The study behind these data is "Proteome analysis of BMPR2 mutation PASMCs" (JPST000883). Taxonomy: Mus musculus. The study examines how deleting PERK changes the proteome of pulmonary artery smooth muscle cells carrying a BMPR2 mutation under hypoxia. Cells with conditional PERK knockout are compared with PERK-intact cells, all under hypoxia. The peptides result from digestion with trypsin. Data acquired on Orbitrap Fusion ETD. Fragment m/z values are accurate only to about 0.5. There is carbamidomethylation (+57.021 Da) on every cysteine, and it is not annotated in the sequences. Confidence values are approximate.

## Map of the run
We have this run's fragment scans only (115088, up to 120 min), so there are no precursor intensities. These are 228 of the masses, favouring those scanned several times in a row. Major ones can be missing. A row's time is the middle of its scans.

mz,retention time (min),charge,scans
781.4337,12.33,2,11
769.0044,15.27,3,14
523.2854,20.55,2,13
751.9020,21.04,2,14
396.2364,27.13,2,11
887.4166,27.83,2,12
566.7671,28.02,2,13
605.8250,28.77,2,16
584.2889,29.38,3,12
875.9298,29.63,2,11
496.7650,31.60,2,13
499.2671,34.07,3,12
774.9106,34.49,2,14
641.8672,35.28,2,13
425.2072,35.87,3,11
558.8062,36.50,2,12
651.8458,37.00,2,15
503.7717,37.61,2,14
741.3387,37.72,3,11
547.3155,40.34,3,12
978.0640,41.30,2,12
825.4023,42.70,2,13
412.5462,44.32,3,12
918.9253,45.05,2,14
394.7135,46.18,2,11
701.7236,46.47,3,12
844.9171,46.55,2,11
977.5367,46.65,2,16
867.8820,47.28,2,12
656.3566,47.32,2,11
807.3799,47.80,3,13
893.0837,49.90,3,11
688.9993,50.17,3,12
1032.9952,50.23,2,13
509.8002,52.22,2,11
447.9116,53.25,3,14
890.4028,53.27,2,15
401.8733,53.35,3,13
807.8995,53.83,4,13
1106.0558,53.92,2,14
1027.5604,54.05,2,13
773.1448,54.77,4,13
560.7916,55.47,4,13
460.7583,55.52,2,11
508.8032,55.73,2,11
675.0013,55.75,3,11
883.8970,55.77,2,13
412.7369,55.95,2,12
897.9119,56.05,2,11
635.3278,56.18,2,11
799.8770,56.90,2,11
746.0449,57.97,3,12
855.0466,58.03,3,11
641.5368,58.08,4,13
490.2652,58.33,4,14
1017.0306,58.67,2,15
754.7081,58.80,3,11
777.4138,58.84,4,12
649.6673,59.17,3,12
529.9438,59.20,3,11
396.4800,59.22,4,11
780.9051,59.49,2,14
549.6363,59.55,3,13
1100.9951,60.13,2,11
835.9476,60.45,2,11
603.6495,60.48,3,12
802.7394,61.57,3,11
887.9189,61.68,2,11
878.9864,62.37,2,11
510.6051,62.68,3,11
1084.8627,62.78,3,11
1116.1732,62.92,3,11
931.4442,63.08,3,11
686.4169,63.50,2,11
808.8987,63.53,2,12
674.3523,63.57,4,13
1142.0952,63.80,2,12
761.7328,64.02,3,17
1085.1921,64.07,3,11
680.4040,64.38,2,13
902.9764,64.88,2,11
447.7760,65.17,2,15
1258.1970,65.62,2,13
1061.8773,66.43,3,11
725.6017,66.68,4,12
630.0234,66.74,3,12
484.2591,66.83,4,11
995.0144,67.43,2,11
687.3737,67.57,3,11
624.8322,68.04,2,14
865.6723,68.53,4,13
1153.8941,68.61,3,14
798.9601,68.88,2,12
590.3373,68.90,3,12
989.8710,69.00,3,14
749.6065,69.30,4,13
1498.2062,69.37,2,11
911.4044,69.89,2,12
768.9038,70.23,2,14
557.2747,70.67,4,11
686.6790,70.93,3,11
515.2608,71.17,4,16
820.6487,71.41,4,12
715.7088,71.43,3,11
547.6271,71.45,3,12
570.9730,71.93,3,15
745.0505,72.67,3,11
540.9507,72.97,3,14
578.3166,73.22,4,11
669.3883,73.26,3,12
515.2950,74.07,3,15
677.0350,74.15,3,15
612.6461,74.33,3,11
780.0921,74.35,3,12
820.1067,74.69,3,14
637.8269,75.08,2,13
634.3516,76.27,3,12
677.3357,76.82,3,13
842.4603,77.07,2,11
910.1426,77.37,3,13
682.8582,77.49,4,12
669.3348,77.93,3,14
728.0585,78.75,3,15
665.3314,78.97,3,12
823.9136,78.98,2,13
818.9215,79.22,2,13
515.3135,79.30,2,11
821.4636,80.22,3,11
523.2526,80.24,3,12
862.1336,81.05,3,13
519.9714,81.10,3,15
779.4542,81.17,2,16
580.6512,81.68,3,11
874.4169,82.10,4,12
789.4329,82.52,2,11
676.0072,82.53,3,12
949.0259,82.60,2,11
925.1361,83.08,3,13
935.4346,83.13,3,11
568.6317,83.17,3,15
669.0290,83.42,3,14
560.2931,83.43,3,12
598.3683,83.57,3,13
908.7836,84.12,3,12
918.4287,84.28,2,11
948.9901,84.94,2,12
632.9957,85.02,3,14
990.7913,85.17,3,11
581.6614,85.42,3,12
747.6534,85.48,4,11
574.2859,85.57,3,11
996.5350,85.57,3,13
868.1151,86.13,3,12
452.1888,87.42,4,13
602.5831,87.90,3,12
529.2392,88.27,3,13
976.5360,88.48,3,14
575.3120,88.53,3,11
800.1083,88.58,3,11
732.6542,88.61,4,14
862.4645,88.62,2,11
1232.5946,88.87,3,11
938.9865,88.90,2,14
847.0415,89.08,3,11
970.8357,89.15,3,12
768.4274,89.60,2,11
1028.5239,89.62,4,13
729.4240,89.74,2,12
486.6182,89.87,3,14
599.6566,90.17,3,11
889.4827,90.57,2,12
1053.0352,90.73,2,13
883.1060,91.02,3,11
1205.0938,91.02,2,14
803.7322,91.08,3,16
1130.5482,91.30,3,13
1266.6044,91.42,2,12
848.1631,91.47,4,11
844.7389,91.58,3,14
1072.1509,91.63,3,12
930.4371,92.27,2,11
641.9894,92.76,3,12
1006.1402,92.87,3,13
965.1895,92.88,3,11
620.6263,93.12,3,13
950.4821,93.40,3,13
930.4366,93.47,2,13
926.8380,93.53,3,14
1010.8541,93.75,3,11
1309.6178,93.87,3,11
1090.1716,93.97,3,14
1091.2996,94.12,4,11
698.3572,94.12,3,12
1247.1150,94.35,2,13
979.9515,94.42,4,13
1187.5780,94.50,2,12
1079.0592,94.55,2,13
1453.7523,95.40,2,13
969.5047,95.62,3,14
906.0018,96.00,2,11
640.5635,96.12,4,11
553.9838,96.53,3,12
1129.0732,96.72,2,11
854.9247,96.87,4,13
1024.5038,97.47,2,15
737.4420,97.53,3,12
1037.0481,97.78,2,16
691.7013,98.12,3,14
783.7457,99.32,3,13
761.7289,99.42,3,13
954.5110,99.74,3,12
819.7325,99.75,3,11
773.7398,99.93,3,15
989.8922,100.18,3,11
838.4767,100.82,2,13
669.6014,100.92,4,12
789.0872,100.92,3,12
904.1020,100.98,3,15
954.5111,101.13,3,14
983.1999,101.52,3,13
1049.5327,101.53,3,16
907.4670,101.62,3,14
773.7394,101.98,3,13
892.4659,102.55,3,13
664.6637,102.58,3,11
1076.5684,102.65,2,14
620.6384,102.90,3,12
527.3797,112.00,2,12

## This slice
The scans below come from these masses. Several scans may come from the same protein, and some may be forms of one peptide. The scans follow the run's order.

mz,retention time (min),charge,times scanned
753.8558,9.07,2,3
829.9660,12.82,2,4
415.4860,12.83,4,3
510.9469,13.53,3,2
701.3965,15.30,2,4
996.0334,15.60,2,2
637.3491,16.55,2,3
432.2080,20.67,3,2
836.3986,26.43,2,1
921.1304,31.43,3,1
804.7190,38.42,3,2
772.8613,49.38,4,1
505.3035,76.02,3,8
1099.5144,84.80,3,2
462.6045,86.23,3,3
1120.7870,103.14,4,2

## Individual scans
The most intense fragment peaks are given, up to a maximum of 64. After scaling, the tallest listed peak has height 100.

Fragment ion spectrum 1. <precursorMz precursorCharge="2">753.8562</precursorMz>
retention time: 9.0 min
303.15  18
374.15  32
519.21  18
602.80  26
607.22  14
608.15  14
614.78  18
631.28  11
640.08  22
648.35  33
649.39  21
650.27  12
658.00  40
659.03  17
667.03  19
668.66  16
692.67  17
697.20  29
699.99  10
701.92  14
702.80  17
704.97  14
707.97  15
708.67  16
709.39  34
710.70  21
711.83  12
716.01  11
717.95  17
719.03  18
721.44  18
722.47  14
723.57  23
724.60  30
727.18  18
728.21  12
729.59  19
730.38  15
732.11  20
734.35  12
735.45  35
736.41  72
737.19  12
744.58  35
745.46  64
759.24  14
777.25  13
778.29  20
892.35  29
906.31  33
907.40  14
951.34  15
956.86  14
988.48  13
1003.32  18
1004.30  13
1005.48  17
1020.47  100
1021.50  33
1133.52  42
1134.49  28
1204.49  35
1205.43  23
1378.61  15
Putative IDs:
#1 SSQALNEEESERK (0.99)
Peak labels: [(303.15, "b3 or y2"), (374.15, "b4"), (519.21, "y4"), (602.80, "y10^2"), (631.28, "y5-17"), (648.35, "y5"), (658.00, "y11-18^2"), (667.03, "y11^2"), (744.58, "precursor-18^2"), (777.25, "y6"), (906.31, "y7"), (907.40, "y7 isotope"), (988.48, "b9"), (1020.47, "y8"), (1021.50, "y8 isotope"), (1133.52, "y9"), (1134.49, "y9 isotope"), (1204.49, "y10 or b11")]

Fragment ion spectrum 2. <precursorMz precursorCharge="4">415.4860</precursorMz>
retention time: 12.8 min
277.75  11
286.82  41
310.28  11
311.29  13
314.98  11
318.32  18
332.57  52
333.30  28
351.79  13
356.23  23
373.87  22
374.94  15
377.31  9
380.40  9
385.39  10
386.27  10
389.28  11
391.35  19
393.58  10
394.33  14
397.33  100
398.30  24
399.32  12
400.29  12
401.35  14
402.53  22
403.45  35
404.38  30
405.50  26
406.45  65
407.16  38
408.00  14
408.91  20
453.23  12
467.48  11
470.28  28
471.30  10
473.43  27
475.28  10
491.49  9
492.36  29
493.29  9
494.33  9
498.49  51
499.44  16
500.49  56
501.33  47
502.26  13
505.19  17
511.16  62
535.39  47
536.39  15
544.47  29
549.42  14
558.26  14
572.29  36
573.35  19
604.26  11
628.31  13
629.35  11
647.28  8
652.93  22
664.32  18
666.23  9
Putative IDs:
#1 KLLDGHPAPASPAKEK (0.99)
Peak labels: [(286.82, "y5^2"), (332.57, "y10^3 or b6^2"), (397.33, "y12^3"), (470.28, "b4"), (471.30, "b4 isotope"), (475.28, "y4"), (498.49, "y10^2"), (511.16, "y15^3"), (544.47, "b11^2"), (572.29, "y5"), (628.31, "b13^2"), (652.93, "y13^2"), (664.32, "b6")]

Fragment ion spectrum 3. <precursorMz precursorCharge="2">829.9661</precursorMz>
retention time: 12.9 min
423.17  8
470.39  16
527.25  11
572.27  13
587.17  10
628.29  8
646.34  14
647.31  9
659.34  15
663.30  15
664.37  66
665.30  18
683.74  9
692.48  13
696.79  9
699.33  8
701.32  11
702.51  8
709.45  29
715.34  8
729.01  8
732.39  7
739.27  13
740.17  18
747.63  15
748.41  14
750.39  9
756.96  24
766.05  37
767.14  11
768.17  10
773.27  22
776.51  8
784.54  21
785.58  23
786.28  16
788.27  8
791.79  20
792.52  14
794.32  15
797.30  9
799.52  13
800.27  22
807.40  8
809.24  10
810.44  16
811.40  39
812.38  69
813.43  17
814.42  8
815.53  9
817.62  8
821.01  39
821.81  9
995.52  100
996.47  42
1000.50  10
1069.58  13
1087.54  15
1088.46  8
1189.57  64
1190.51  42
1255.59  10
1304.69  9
Same neutral mass as scan 2, in a different charge state and at about the same time. Recurring here: scan 2's b4, b6, b13^2 and y5.
Putative IDs:
#1 KLLDGHPAPASPAKEK (0.99)
Peak labels: [(470.39, "b4"), (527.25, "b5"), (572.27, "y5"), (628.29, "b13^2"), (646.34, "b6-18"), (659.34, "y6"), (664.37, "b6"), (665.30, "b6 isotope"), (709.45, "y14^2"), (756.96, "b15^2 or y15-18^2"), (766.05, "y15^2"), (810.44, "y8-17"), (821.01, "precursor-18^2"), (995.52, "y10"), (996.47, "y10 isotope"), (1000.50, "b10"), (1069.58, "b11-18"), (1087.54, "b11"), (1088.46, "b11 isotope"), (1189.57, "y12"), (1190.51, "y12 isotope"), (1255.59, "b13"), (1304.69, "y13")]

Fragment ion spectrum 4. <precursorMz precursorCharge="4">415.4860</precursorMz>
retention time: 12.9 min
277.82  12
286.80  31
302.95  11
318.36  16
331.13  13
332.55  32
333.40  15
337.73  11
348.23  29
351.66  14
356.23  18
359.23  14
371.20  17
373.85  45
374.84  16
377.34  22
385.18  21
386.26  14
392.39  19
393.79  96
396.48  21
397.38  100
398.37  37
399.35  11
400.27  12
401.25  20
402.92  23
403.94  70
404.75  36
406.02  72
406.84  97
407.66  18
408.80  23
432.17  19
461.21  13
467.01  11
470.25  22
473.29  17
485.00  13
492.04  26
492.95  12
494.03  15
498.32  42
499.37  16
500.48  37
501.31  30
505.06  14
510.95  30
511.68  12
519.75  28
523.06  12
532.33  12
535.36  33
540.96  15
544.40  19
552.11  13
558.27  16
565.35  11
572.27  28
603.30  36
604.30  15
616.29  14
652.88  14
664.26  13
Same precursor as scan 2 and at about the same time. The peaks in common include scan 2's b6, b11^2, y5, y5^2, y10^2, y12^3, y13^2 and y15^3.
Putative IDs:
#1 KLLDGHPAPASPAKEK (0.98)
Peak labels: [(286.80, "y5^2"), (332.55, "b6^2 or y10^3"), (397.38, "y12^3"), (470.25, "b4"), (498.32, "y10^2"), (510.95, "y15^3"), (544.40, "b11^2"), (572.27, "y5"), (652.88, "y13^2"), (664.26, "b6")]

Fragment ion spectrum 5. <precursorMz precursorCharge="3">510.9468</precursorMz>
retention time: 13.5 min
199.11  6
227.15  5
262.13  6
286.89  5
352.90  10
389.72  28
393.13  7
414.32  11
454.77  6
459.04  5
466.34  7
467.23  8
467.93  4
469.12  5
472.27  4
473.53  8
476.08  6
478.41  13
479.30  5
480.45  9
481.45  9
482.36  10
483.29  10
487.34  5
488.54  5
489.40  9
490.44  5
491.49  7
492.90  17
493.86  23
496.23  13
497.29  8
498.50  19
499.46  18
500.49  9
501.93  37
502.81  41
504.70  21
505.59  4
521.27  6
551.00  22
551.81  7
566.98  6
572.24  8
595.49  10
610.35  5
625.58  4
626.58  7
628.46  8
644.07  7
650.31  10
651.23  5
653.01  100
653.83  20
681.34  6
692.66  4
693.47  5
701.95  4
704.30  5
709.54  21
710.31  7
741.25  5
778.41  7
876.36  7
Against scan 2, this peptide measures about 128.10 Da lighter. Recurring here: that scan's y5, y10^2 and y13^2. Moved by the same mass, divided by the ion's charge: scan 2's b11^2 to 480.45 (b10^2 here).
Putative IDs:
#1 LLDGHPAPASPAKEK (0.99)
Peak labels: [(199.11, "a2"), (227.15, "b2"), (352.90, "b7^2"), (414.32, "y8^2"), (473.53, "y14^3"), (480.45, "b10^2"), (489.40, "y10-18^2"), (498.50, "y10^2"), (566.98, "y11^2"), (572.24, "y5"), (595.49, "y12^2"), (628.46, "b13^2"), (653.01, "y13^2"), (704.30, "b7"), (709.54, "y14^2")]

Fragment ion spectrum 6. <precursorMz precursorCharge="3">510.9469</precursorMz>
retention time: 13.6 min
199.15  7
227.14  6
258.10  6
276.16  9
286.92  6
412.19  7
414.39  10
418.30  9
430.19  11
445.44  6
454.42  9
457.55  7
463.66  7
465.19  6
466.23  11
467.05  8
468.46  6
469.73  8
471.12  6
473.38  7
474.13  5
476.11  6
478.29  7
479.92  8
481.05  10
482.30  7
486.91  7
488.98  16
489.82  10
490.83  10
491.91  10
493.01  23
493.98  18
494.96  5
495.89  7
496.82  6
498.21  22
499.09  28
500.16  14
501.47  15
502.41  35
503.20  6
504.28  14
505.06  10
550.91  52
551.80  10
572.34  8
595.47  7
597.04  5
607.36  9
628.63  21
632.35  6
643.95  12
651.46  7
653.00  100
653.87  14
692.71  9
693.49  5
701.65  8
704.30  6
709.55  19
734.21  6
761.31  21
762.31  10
Same precursor as scan 5 and at about the same time. Shared peaks include scan 5's b7, b13^2, y5, y8^2, y10^2, y12^2, y13^2 and y14^2.
Putative IDs:
#1 LLDGHPAPASPAKEK (0.99)
Peak labels: [(199.15, "a2"), (227.14, "b2"), (258.10, "y2-18"), (276.16, "y2"), (414.39, "y8^2"), (498.21, "y10^2"), (572.34, "y5"), (595.47, "y12^2"), (628.63, "b13^2"), (653.00, "y13^2"), (704.30, "b7"), (709.55, "y14^2")]

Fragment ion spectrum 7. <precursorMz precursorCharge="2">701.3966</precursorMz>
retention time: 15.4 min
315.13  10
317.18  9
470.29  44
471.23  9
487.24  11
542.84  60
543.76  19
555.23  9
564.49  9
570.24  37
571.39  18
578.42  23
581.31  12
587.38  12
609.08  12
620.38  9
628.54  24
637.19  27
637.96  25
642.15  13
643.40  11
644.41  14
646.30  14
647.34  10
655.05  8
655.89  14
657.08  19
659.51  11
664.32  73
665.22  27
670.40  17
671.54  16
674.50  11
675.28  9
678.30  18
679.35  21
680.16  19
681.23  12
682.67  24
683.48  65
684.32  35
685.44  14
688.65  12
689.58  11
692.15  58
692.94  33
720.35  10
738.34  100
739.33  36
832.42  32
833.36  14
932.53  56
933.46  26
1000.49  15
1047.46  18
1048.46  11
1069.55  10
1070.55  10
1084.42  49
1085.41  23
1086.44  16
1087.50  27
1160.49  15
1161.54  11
Compared with scan 2, the neutral mass is about 257.14 Da lighter. The peaks in common include scan 2's b4 and b6. Shifted by that mass: scan 2's y5 to 315.13 (y3 here).
Putative IDs:
#1 KLLDGHPAPASPAK (0.99)
Peak labels: [(315.13, "y3"), (470.29, "b4"), (471.23, "b4 isotope"), (570.24, "y6"), (571.39, "y6 isotope"), (646.30, "b6-18"), (664.32, "b6"), (665.22, "b6 isotope"), (692.15, "precursor-18^2"), (720.35, "y8-18"), (738.34, "y8"), (739.33, "y8 isotope"), (832.42, "b8"), (833.36, "b8 isotope"), (932.53, "y10"), (933.46, "y10 isotope"), (1000.49, "b10"), (1047.46, "y11"), (1048.46, "y11 isotope"), (1069.55, "b11-18"), (1070.55, "b11-17"), (1087.50, "b11"), (1160.49, "y12"), (1161.54, "y12 isotope")]

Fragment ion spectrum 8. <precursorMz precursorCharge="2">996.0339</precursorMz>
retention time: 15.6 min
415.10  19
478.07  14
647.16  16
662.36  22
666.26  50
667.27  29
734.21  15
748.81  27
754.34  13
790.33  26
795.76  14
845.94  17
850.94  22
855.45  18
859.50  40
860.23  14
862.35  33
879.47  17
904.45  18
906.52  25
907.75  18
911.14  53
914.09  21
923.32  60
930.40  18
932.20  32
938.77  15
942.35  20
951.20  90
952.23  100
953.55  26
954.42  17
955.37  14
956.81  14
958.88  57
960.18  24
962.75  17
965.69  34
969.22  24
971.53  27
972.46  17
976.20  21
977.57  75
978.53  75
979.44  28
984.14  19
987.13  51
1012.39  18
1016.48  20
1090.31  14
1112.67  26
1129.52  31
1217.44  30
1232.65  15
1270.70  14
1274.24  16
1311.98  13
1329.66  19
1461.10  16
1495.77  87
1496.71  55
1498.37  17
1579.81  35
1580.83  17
Putative IDs:
#1 VASTHPQSAHISIHIHQK (0.99)
Peak labels: [(662.36, "y5"), (790.33, "b8-18"), (862.35, "y7 or b9-17"), (879.47, "b9"), (911.14, "y16^2"), (987.13, "precursor-18^2"), (1016.48, "b10"), (1112.67, "y9"), (1129.52, "b11"), (1270.70, "y11"), (1329.66, "b13"), (1495.77, "y13"), (1496.71, "y13 isotope"), (1579.81, "b15"), (1580.83, "b15 isotope")]

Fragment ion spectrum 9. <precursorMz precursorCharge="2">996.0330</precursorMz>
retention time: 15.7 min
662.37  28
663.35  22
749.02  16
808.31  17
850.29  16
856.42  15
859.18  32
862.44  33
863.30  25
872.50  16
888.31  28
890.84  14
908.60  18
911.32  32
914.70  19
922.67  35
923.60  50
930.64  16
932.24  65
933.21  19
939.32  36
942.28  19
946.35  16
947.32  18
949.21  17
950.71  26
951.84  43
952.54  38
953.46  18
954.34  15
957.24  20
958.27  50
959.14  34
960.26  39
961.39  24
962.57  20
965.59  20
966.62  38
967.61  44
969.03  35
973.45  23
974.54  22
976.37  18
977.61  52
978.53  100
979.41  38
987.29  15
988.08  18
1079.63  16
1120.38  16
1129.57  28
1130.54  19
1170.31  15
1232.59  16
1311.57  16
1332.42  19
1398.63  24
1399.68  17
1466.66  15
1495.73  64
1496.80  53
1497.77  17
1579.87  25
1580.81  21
The same precursor as scan 8 and at about the same time. Shared peaks include that scan's b11, b15, y5, y13 and y16^2.
Putative IDs:
#1 VASTHPQSAHISIHIHQK (0.99)
Peak labels: [(662.37, "y5"), (808.31, "b8"), (859.18, "b16^2"), (862.44, "y7"), (911.32, "y16^2"), (987.29, "precursor-18^2"), (1129.57, "b11"), (1130.54, "b11 isotope"), (1311.57, "b13-18"), (1398.63, "y12"), (1399.68, "y12 isotope"), (1466.66, "b14"), (1495.73, "y13"), (1496.80, "y13 isotope"), (1579.87, "b15"), (1580.81, "b15 isotope")]

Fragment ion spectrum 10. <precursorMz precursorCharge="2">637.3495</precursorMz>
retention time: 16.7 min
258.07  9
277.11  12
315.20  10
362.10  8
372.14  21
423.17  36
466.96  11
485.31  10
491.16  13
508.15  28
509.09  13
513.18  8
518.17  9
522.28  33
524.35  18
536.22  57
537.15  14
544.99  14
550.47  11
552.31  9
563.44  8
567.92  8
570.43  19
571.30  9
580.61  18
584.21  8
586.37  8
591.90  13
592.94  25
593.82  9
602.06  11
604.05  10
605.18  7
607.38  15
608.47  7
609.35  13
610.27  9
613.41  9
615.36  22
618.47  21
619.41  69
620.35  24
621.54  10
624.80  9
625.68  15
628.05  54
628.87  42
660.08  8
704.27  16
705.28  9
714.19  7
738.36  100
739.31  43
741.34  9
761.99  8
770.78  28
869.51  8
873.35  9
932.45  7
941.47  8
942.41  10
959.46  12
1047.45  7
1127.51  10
Against scan 7, this peptide measures about 128.09 Da lighter. Shared peaks include scan 7's y3, y6, y8, y10 and y11. Shifted by that mass: scan 7's b6 to 536.22 (b5 here), b8 to 704.27 (b7 here), b11 to 959.46 (b10 here).
Putative IDs:
#1 LLDGHPAPASPAK (0.99)
Peak labels: [(315.20, "y3"), (466.96, "y10^2"), (508.15, "a5"), (518.17, "b5-18"), (524.35, "y11^2"), (536.22, "b5"), (537.15, "b5 isotope"), (552.31, "y6-18"), (570.43, "y6"), (571.30, "y6 isotope"), (615.36, "b6-18"), (628.05, "precursor-18^2"), (704.27, "b7"), (705.28, "b7 isotope"), (738.36, "y8"), (739.31, "y8 isotope"), (932.45, "y10"), (941.47, "b10-18"), (959.46, "b10"), (1047.45, "y11"), (1127.51, "b12")]

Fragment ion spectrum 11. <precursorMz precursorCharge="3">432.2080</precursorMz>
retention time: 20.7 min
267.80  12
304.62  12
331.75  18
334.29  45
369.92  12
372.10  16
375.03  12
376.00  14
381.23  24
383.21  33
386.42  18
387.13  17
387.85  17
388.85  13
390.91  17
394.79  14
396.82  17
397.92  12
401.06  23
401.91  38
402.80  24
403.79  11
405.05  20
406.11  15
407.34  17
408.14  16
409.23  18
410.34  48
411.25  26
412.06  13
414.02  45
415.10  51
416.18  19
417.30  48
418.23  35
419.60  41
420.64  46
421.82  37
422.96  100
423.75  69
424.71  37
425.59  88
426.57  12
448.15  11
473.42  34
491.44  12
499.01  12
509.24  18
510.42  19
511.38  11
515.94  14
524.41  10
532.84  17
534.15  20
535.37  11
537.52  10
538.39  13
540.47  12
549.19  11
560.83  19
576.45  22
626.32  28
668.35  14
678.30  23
Putative IDs:
#1 DDGVFVQEVMR (0.90)
Peak labels: [(267.80, "b5^2 or y4^2"), (331.75, "y5^2"), (381.23, "y6^2 or b7^2"), (387.13, "b4 or y3-18"), (405.05, "y3"), (532.84, "y9^2"), (534.15, "y4 or b5"), (560.83, "b10^2")]

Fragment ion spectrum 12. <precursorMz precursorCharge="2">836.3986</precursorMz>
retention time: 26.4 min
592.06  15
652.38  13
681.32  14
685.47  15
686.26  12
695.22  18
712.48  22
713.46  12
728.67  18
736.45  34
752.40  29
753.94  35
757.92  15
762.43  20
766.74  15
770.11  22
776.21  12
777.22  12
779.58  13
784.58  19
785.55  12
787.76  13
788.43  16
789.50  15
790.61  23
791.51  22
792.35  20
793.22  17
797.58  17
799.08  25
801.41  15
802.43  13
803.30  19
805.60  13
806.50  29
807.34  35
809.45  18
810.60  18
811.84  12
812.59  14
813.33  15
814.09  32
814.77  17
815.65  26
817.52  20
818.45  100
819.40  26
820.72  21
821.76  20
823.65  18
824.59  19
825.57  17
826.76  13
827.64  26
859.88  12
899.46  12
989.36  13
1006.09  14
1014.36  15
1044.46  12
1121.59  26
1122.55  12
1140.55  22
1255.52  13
Putative IDs:
#1 SLSEDCEVGGYKVTK (0.99)
Peak labels: [(695.22, "y6"), (736.45, "y13^2"), (752.40, "y7"), (803.30, "b7-18"), (827.64, "precursor-18^2"), (1140.55, "y10"), (1255.52, "y11")]

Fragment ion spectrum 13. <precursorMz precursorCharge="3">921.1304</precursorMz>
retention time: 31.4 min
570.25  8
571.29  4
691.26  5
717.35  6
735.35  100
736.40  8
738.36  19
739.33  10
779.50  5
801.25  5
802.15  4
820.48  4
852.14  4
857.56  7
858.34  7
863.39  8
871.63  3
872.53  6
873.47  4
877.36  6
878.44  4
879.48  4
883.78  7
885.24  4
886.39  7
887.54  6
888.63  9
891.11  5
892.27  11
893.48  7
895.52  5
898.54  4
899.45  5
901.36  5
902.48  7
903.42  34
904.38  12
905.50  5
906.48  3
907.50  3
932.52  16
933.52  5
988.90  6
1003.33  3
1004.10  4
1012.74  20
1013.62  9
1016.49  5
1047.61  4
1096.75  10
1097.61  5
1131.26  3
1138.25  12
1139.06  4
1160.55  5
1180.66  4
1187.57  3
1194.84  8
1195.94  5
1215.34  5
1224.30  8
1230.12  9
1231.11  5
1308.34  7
Compared with scan 7, the neutral mass is about 1359.59 Da heavier. Recurring here: that scan's y6, y8, y10, y11 and y12.
Putative IDs:
#1 SSQALNEEESERKLLDGHPAPASPAK (0.99)
Peak labels: [(570.25, "y6"), (571.29, "y6 isotope"), (738.36, "y8"), (739.33, "y8 isotope"), (779.50, "y15^2"), (892.27, "y25^3"), (932.52, "y10"), (933.52, "y10 isotope"), (1012.74, "b18^2"), (1016.49, "y19^2"), (1047.61, "y11"), (1096.75, "b20^2"), (1138.25, "y21^2"), (1160.55, "y12"), (1180.66, "b22^2"), (1194.84, "y22^2"), (1230.12, "y23^2")]

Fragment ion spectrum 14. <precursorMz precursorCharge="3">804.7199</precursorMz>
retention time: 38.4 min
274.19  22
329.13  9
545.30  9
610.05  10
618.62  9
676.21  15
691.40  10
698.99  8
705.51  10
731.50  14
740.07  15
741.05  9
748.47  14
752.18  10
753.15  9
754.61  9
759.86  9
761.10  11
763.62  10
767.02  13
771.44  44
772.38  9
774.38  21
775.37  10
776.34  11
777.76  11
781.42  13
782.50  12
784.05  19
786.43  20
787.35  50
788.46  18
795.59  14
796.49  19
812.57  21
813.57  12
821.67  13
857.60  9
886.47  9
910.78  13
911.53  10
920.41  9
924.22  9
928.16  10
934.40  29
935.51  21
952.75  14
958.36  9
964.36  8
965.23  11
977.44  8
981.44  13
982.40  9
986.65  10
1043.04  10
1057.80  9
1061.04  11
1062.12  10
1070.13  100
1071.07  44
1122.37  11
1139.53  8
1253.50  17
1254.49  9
Putative IDs:
#1 RGDFFYHSENPKYPEVGDVR (0.90)
Peak labels: [(274.19, "y2"), (329.13, "b3"), (545.30, "y5"), (740.07, "b12^2"), (771.44, "y7"), (772.38, "y7 isotope"), (786.43, "b6"), (812.57, "b13-18^2"), (821.67, "b13^2"), (934.40, "y8 or b15^2"), (1061.04, "b18-18^2"), (1070.13, "b18^2"), (1139.53, "b9"), (1253.50, "b10"), (1254.49, "b10 isotope")]

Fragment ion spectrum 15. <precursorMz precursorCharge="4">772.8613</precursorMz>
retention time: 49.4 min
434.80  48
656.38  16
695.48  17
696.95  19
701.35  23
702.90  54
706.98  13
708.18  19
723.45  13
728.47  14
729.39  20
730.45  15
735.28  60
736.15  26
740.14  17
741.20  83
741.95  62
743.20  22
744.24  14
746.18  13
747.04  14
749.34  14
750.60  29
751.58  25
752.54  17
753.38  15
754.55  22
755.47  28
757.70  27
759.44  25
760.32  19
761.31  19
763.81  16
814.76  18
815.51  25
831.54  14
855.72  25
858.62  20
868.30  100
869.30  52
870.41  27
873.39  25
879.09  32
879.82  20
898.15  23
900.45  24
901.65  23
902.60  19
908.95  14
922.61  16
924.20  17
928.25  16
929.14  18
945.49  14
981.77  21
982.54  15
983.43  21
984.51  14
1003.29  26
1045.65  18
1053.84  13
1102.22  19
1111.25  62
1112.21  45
Putative IDs:
#1 GETLRTELPQKEVFSSSDTDPDMAFCK (0.99)
Peak labels: [(434.80, "y7^2"), (656.38, "y5"), (702.90, "b19^3"), (741.20, "b20^3 or b13^2"), (858.62, "b15^2"), (868.30, "y7"), (869.30, "y7 isotope"), (879.09, "b24^3"), (900.45, "b8"), (945.49, "b17^2"), (983.43, "y8"), (984.51, "y8 isotope"), (1003.29, "b18^2"), (1053.84, "b19^2"), (1111.25, "b20^2")]

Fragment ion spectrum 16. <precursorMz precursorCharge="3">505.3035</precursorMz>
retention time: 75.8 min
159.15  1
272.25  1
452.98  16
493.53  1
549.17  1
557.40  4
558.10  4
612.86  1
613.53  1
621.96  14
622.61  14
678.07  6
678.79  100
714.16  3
Putative IDs:
#1 SALEQLLGAVGSLKK (0.90)
Peak labels: [(159.15, "b2"), (272.25, "b3"), (452.98, "y13^3"), (557.40, "y11^2"), (621.96, "y12^2"), (678.79, "y13^2"), (714.16, "y14^2")]

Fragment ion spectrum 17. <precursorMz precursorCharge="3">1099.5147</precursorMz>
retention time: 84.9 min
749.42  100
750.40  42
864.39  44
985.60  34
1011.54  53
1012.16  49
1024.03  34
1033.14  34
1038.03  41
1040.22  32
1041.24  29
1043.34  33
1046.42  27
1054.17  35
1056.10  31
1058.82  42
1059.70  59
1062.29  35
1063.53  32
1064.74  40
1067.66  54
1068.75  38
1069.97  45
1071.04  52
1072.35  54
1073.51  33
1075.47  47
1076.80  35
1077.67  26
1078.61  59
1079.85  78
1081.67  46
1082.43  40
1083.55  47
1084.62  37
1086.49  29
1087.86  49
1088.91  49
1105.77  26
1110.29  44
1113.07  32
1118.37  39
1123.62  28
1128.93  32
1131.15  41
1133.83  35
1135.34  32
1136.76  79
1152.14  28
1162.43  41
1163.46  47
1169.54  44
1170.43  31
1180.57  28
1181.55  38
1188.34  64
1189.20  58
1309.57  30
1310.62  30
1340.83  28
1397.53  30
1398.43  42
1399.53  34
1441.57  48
Putative IDs:
#1 QTSVPYYVEIFSTCNPLQSSMDPGYGTVR (0.90)
Peak labels: [(749.42, "y7"), (750.40, "y7 isotope"), (864.39, "y8"), (985.60, "y18^2"), (1064.74, "b18^2"), (1067.66, "b9"), (1068.75, "b9 isotope"), (1169.54, "y11"), (1170.43, "y11 isotope"), (1180.57, "b10"), (1309.57, "b11-18"), (1310.62, "b11-18 isotope"), (1441.57, "y25^2")]

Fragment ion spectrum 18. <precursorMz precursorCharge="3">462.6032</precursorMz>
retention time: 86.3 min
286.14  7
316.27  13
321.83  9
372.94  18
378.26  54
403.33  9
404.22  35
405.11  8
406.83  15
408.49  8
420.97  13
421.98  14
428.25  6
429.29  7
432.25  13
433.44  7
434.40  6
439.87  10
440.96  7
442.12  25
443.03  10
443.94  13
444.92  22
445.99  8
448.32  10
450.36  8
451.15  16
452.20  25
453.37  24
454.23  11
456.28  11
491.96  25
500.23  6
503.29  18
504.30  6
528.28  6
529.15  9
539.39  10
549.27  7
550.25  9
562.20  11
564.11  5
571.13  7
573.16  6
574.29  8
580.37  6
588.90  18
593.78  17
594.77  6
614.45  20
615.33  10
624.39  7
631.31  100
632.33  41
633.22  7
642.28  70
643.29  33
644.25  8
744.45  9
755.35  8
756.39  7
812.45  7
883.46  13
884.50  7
Putative IDs:
#1 SALEQLLGAVGSLK (0.99)
Peak labels: [(316.27, "y7^2"), (372.94, "y8^2"), (378.26, "b7^2"), (404.22, "y4"), (405.11, "y4 isotope"), (406.83, "b8^2"), (429.29, "y9^2"), (491.96, "b10^2"), (503.29, "y5"), (504.30, "y5 isotope"), (529.15, "b5"), (574.29, "y6"), (614.45, "y12^2"), (624.39, "b6-18"), (631.31, "y7"), (632.33, "y7 isotope"), (642.28, "b6"), (643.29, "b6 isotope"), (744.45, "y8"), (755.35, "b7"), (812.45, "b8"), (883.46, "b9"), (884.50, "b9 isotope")]

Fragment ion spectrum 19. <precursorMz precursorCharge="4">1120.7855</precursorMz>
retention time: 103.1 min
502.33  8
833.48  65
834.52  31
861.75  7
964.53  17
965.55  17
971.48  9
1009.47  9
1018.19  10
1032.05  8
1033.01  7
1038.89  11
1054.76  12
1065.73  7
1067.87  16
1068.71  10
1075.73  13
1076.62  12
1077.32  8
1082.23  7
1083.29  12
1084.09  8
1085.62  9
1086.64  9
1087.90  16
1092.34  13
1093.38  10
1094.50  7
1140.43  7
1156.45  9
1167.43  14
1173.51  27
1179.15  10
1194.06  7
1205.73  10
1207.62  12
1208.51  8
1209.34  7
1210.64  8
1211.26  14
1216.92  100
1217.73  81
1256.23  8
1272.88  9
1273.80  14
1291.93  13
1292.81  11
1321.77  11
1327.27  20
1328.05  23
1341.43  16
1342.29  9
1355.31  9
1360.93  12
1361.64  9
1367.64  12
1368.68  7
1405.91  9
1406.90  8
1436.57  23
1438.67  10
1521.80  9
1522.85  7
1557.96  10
Putative IDs:
#1 LLMMGEPAKGWQELAGHLGYQAEAVETMACDQMPAYTLLR (0.90)
Peak labels: [(502.33, "y4"), (833.48, "y7"), (834.52, "y7 isotope"), (861.75, "b24^3"), (964.53, "y8"), (971.48, "b9"), (1085.62, "y19^2"), (1140.43, "y20-18^2"), (1207.62, "y10"), (1208.51, "y10 isotope"), (1216.92, "b33^3"), (1256.23, "b23^2"), (1272.88, "b35^3"), (1291.93, "b24^2"), (1327.27, "b36^3"), (1341.43, "b25^2"), (1360.93, "b37^3"), (1367.64, "y11"), (1368.68, "y11 isotope"), (1405.91, "b26^2"), (1438.67, "y12"), (1521.80, "b28^2")]

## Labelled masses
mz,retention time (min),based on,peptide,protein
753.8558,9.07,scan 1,SSQALNEEESERK,Tmem176b
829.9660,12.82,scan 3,KLLDGHPAPASPAKEK,Tmem176b
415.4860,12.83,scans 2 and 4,KLLDGHPAPASPAKEK,Tmem176b
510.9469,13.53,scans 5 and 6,LLDGHPAPASPAKEK,Tmem176b
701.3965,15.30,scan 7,KLLDGHPAPASPAK,Tmem176b
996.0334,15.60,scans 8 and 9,VASTHPQSAHISIHIHQK,Tmem176b
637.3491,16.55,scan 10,LLDGHPAPASPAK,Tmem176b
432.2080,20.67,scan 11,DDGVFVQEVMR,a variant or close relative of Ahnak
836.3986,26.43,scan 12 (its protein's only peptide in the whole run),SLSEDCEVGGYKVTK,Cyp4v2 (rests on one peptide)
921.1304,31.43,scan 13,SSQALNEEESERKLLDGHPAPASPAK,Tmem176b
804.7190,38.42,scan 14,RGDFFYHSENPKYPEVGDVR,Tmem43
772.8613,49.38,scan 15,GETLRTELPQKEVFSSSDTDPDMAFCK,Plod3
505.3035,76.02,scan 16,SALEQLLGAVGSLKK,Tmem176b
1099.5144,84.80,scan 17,QTSVPYYVEIFSTCNPLQSSMDPGYGTVR,Tmem176b
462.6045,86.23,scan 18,SALEQLLGAVGSLK,Tmem176b
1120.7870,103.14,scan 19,LLMMGEPAKGWQELAGHLGYQAEAVETMACDQMPAYTLLR,Nradd

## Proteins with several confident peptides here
- Scans 1, 2, 3, 4, 5, 6, 7, 8, 9, 10, 13, 16, 17 and 18: 10 peptides of Transmembrane protein 176B (Tmem176b, Q9R1Q6). These scans cover residues 13-45, 147-175 and 231-258 of its 263 residues.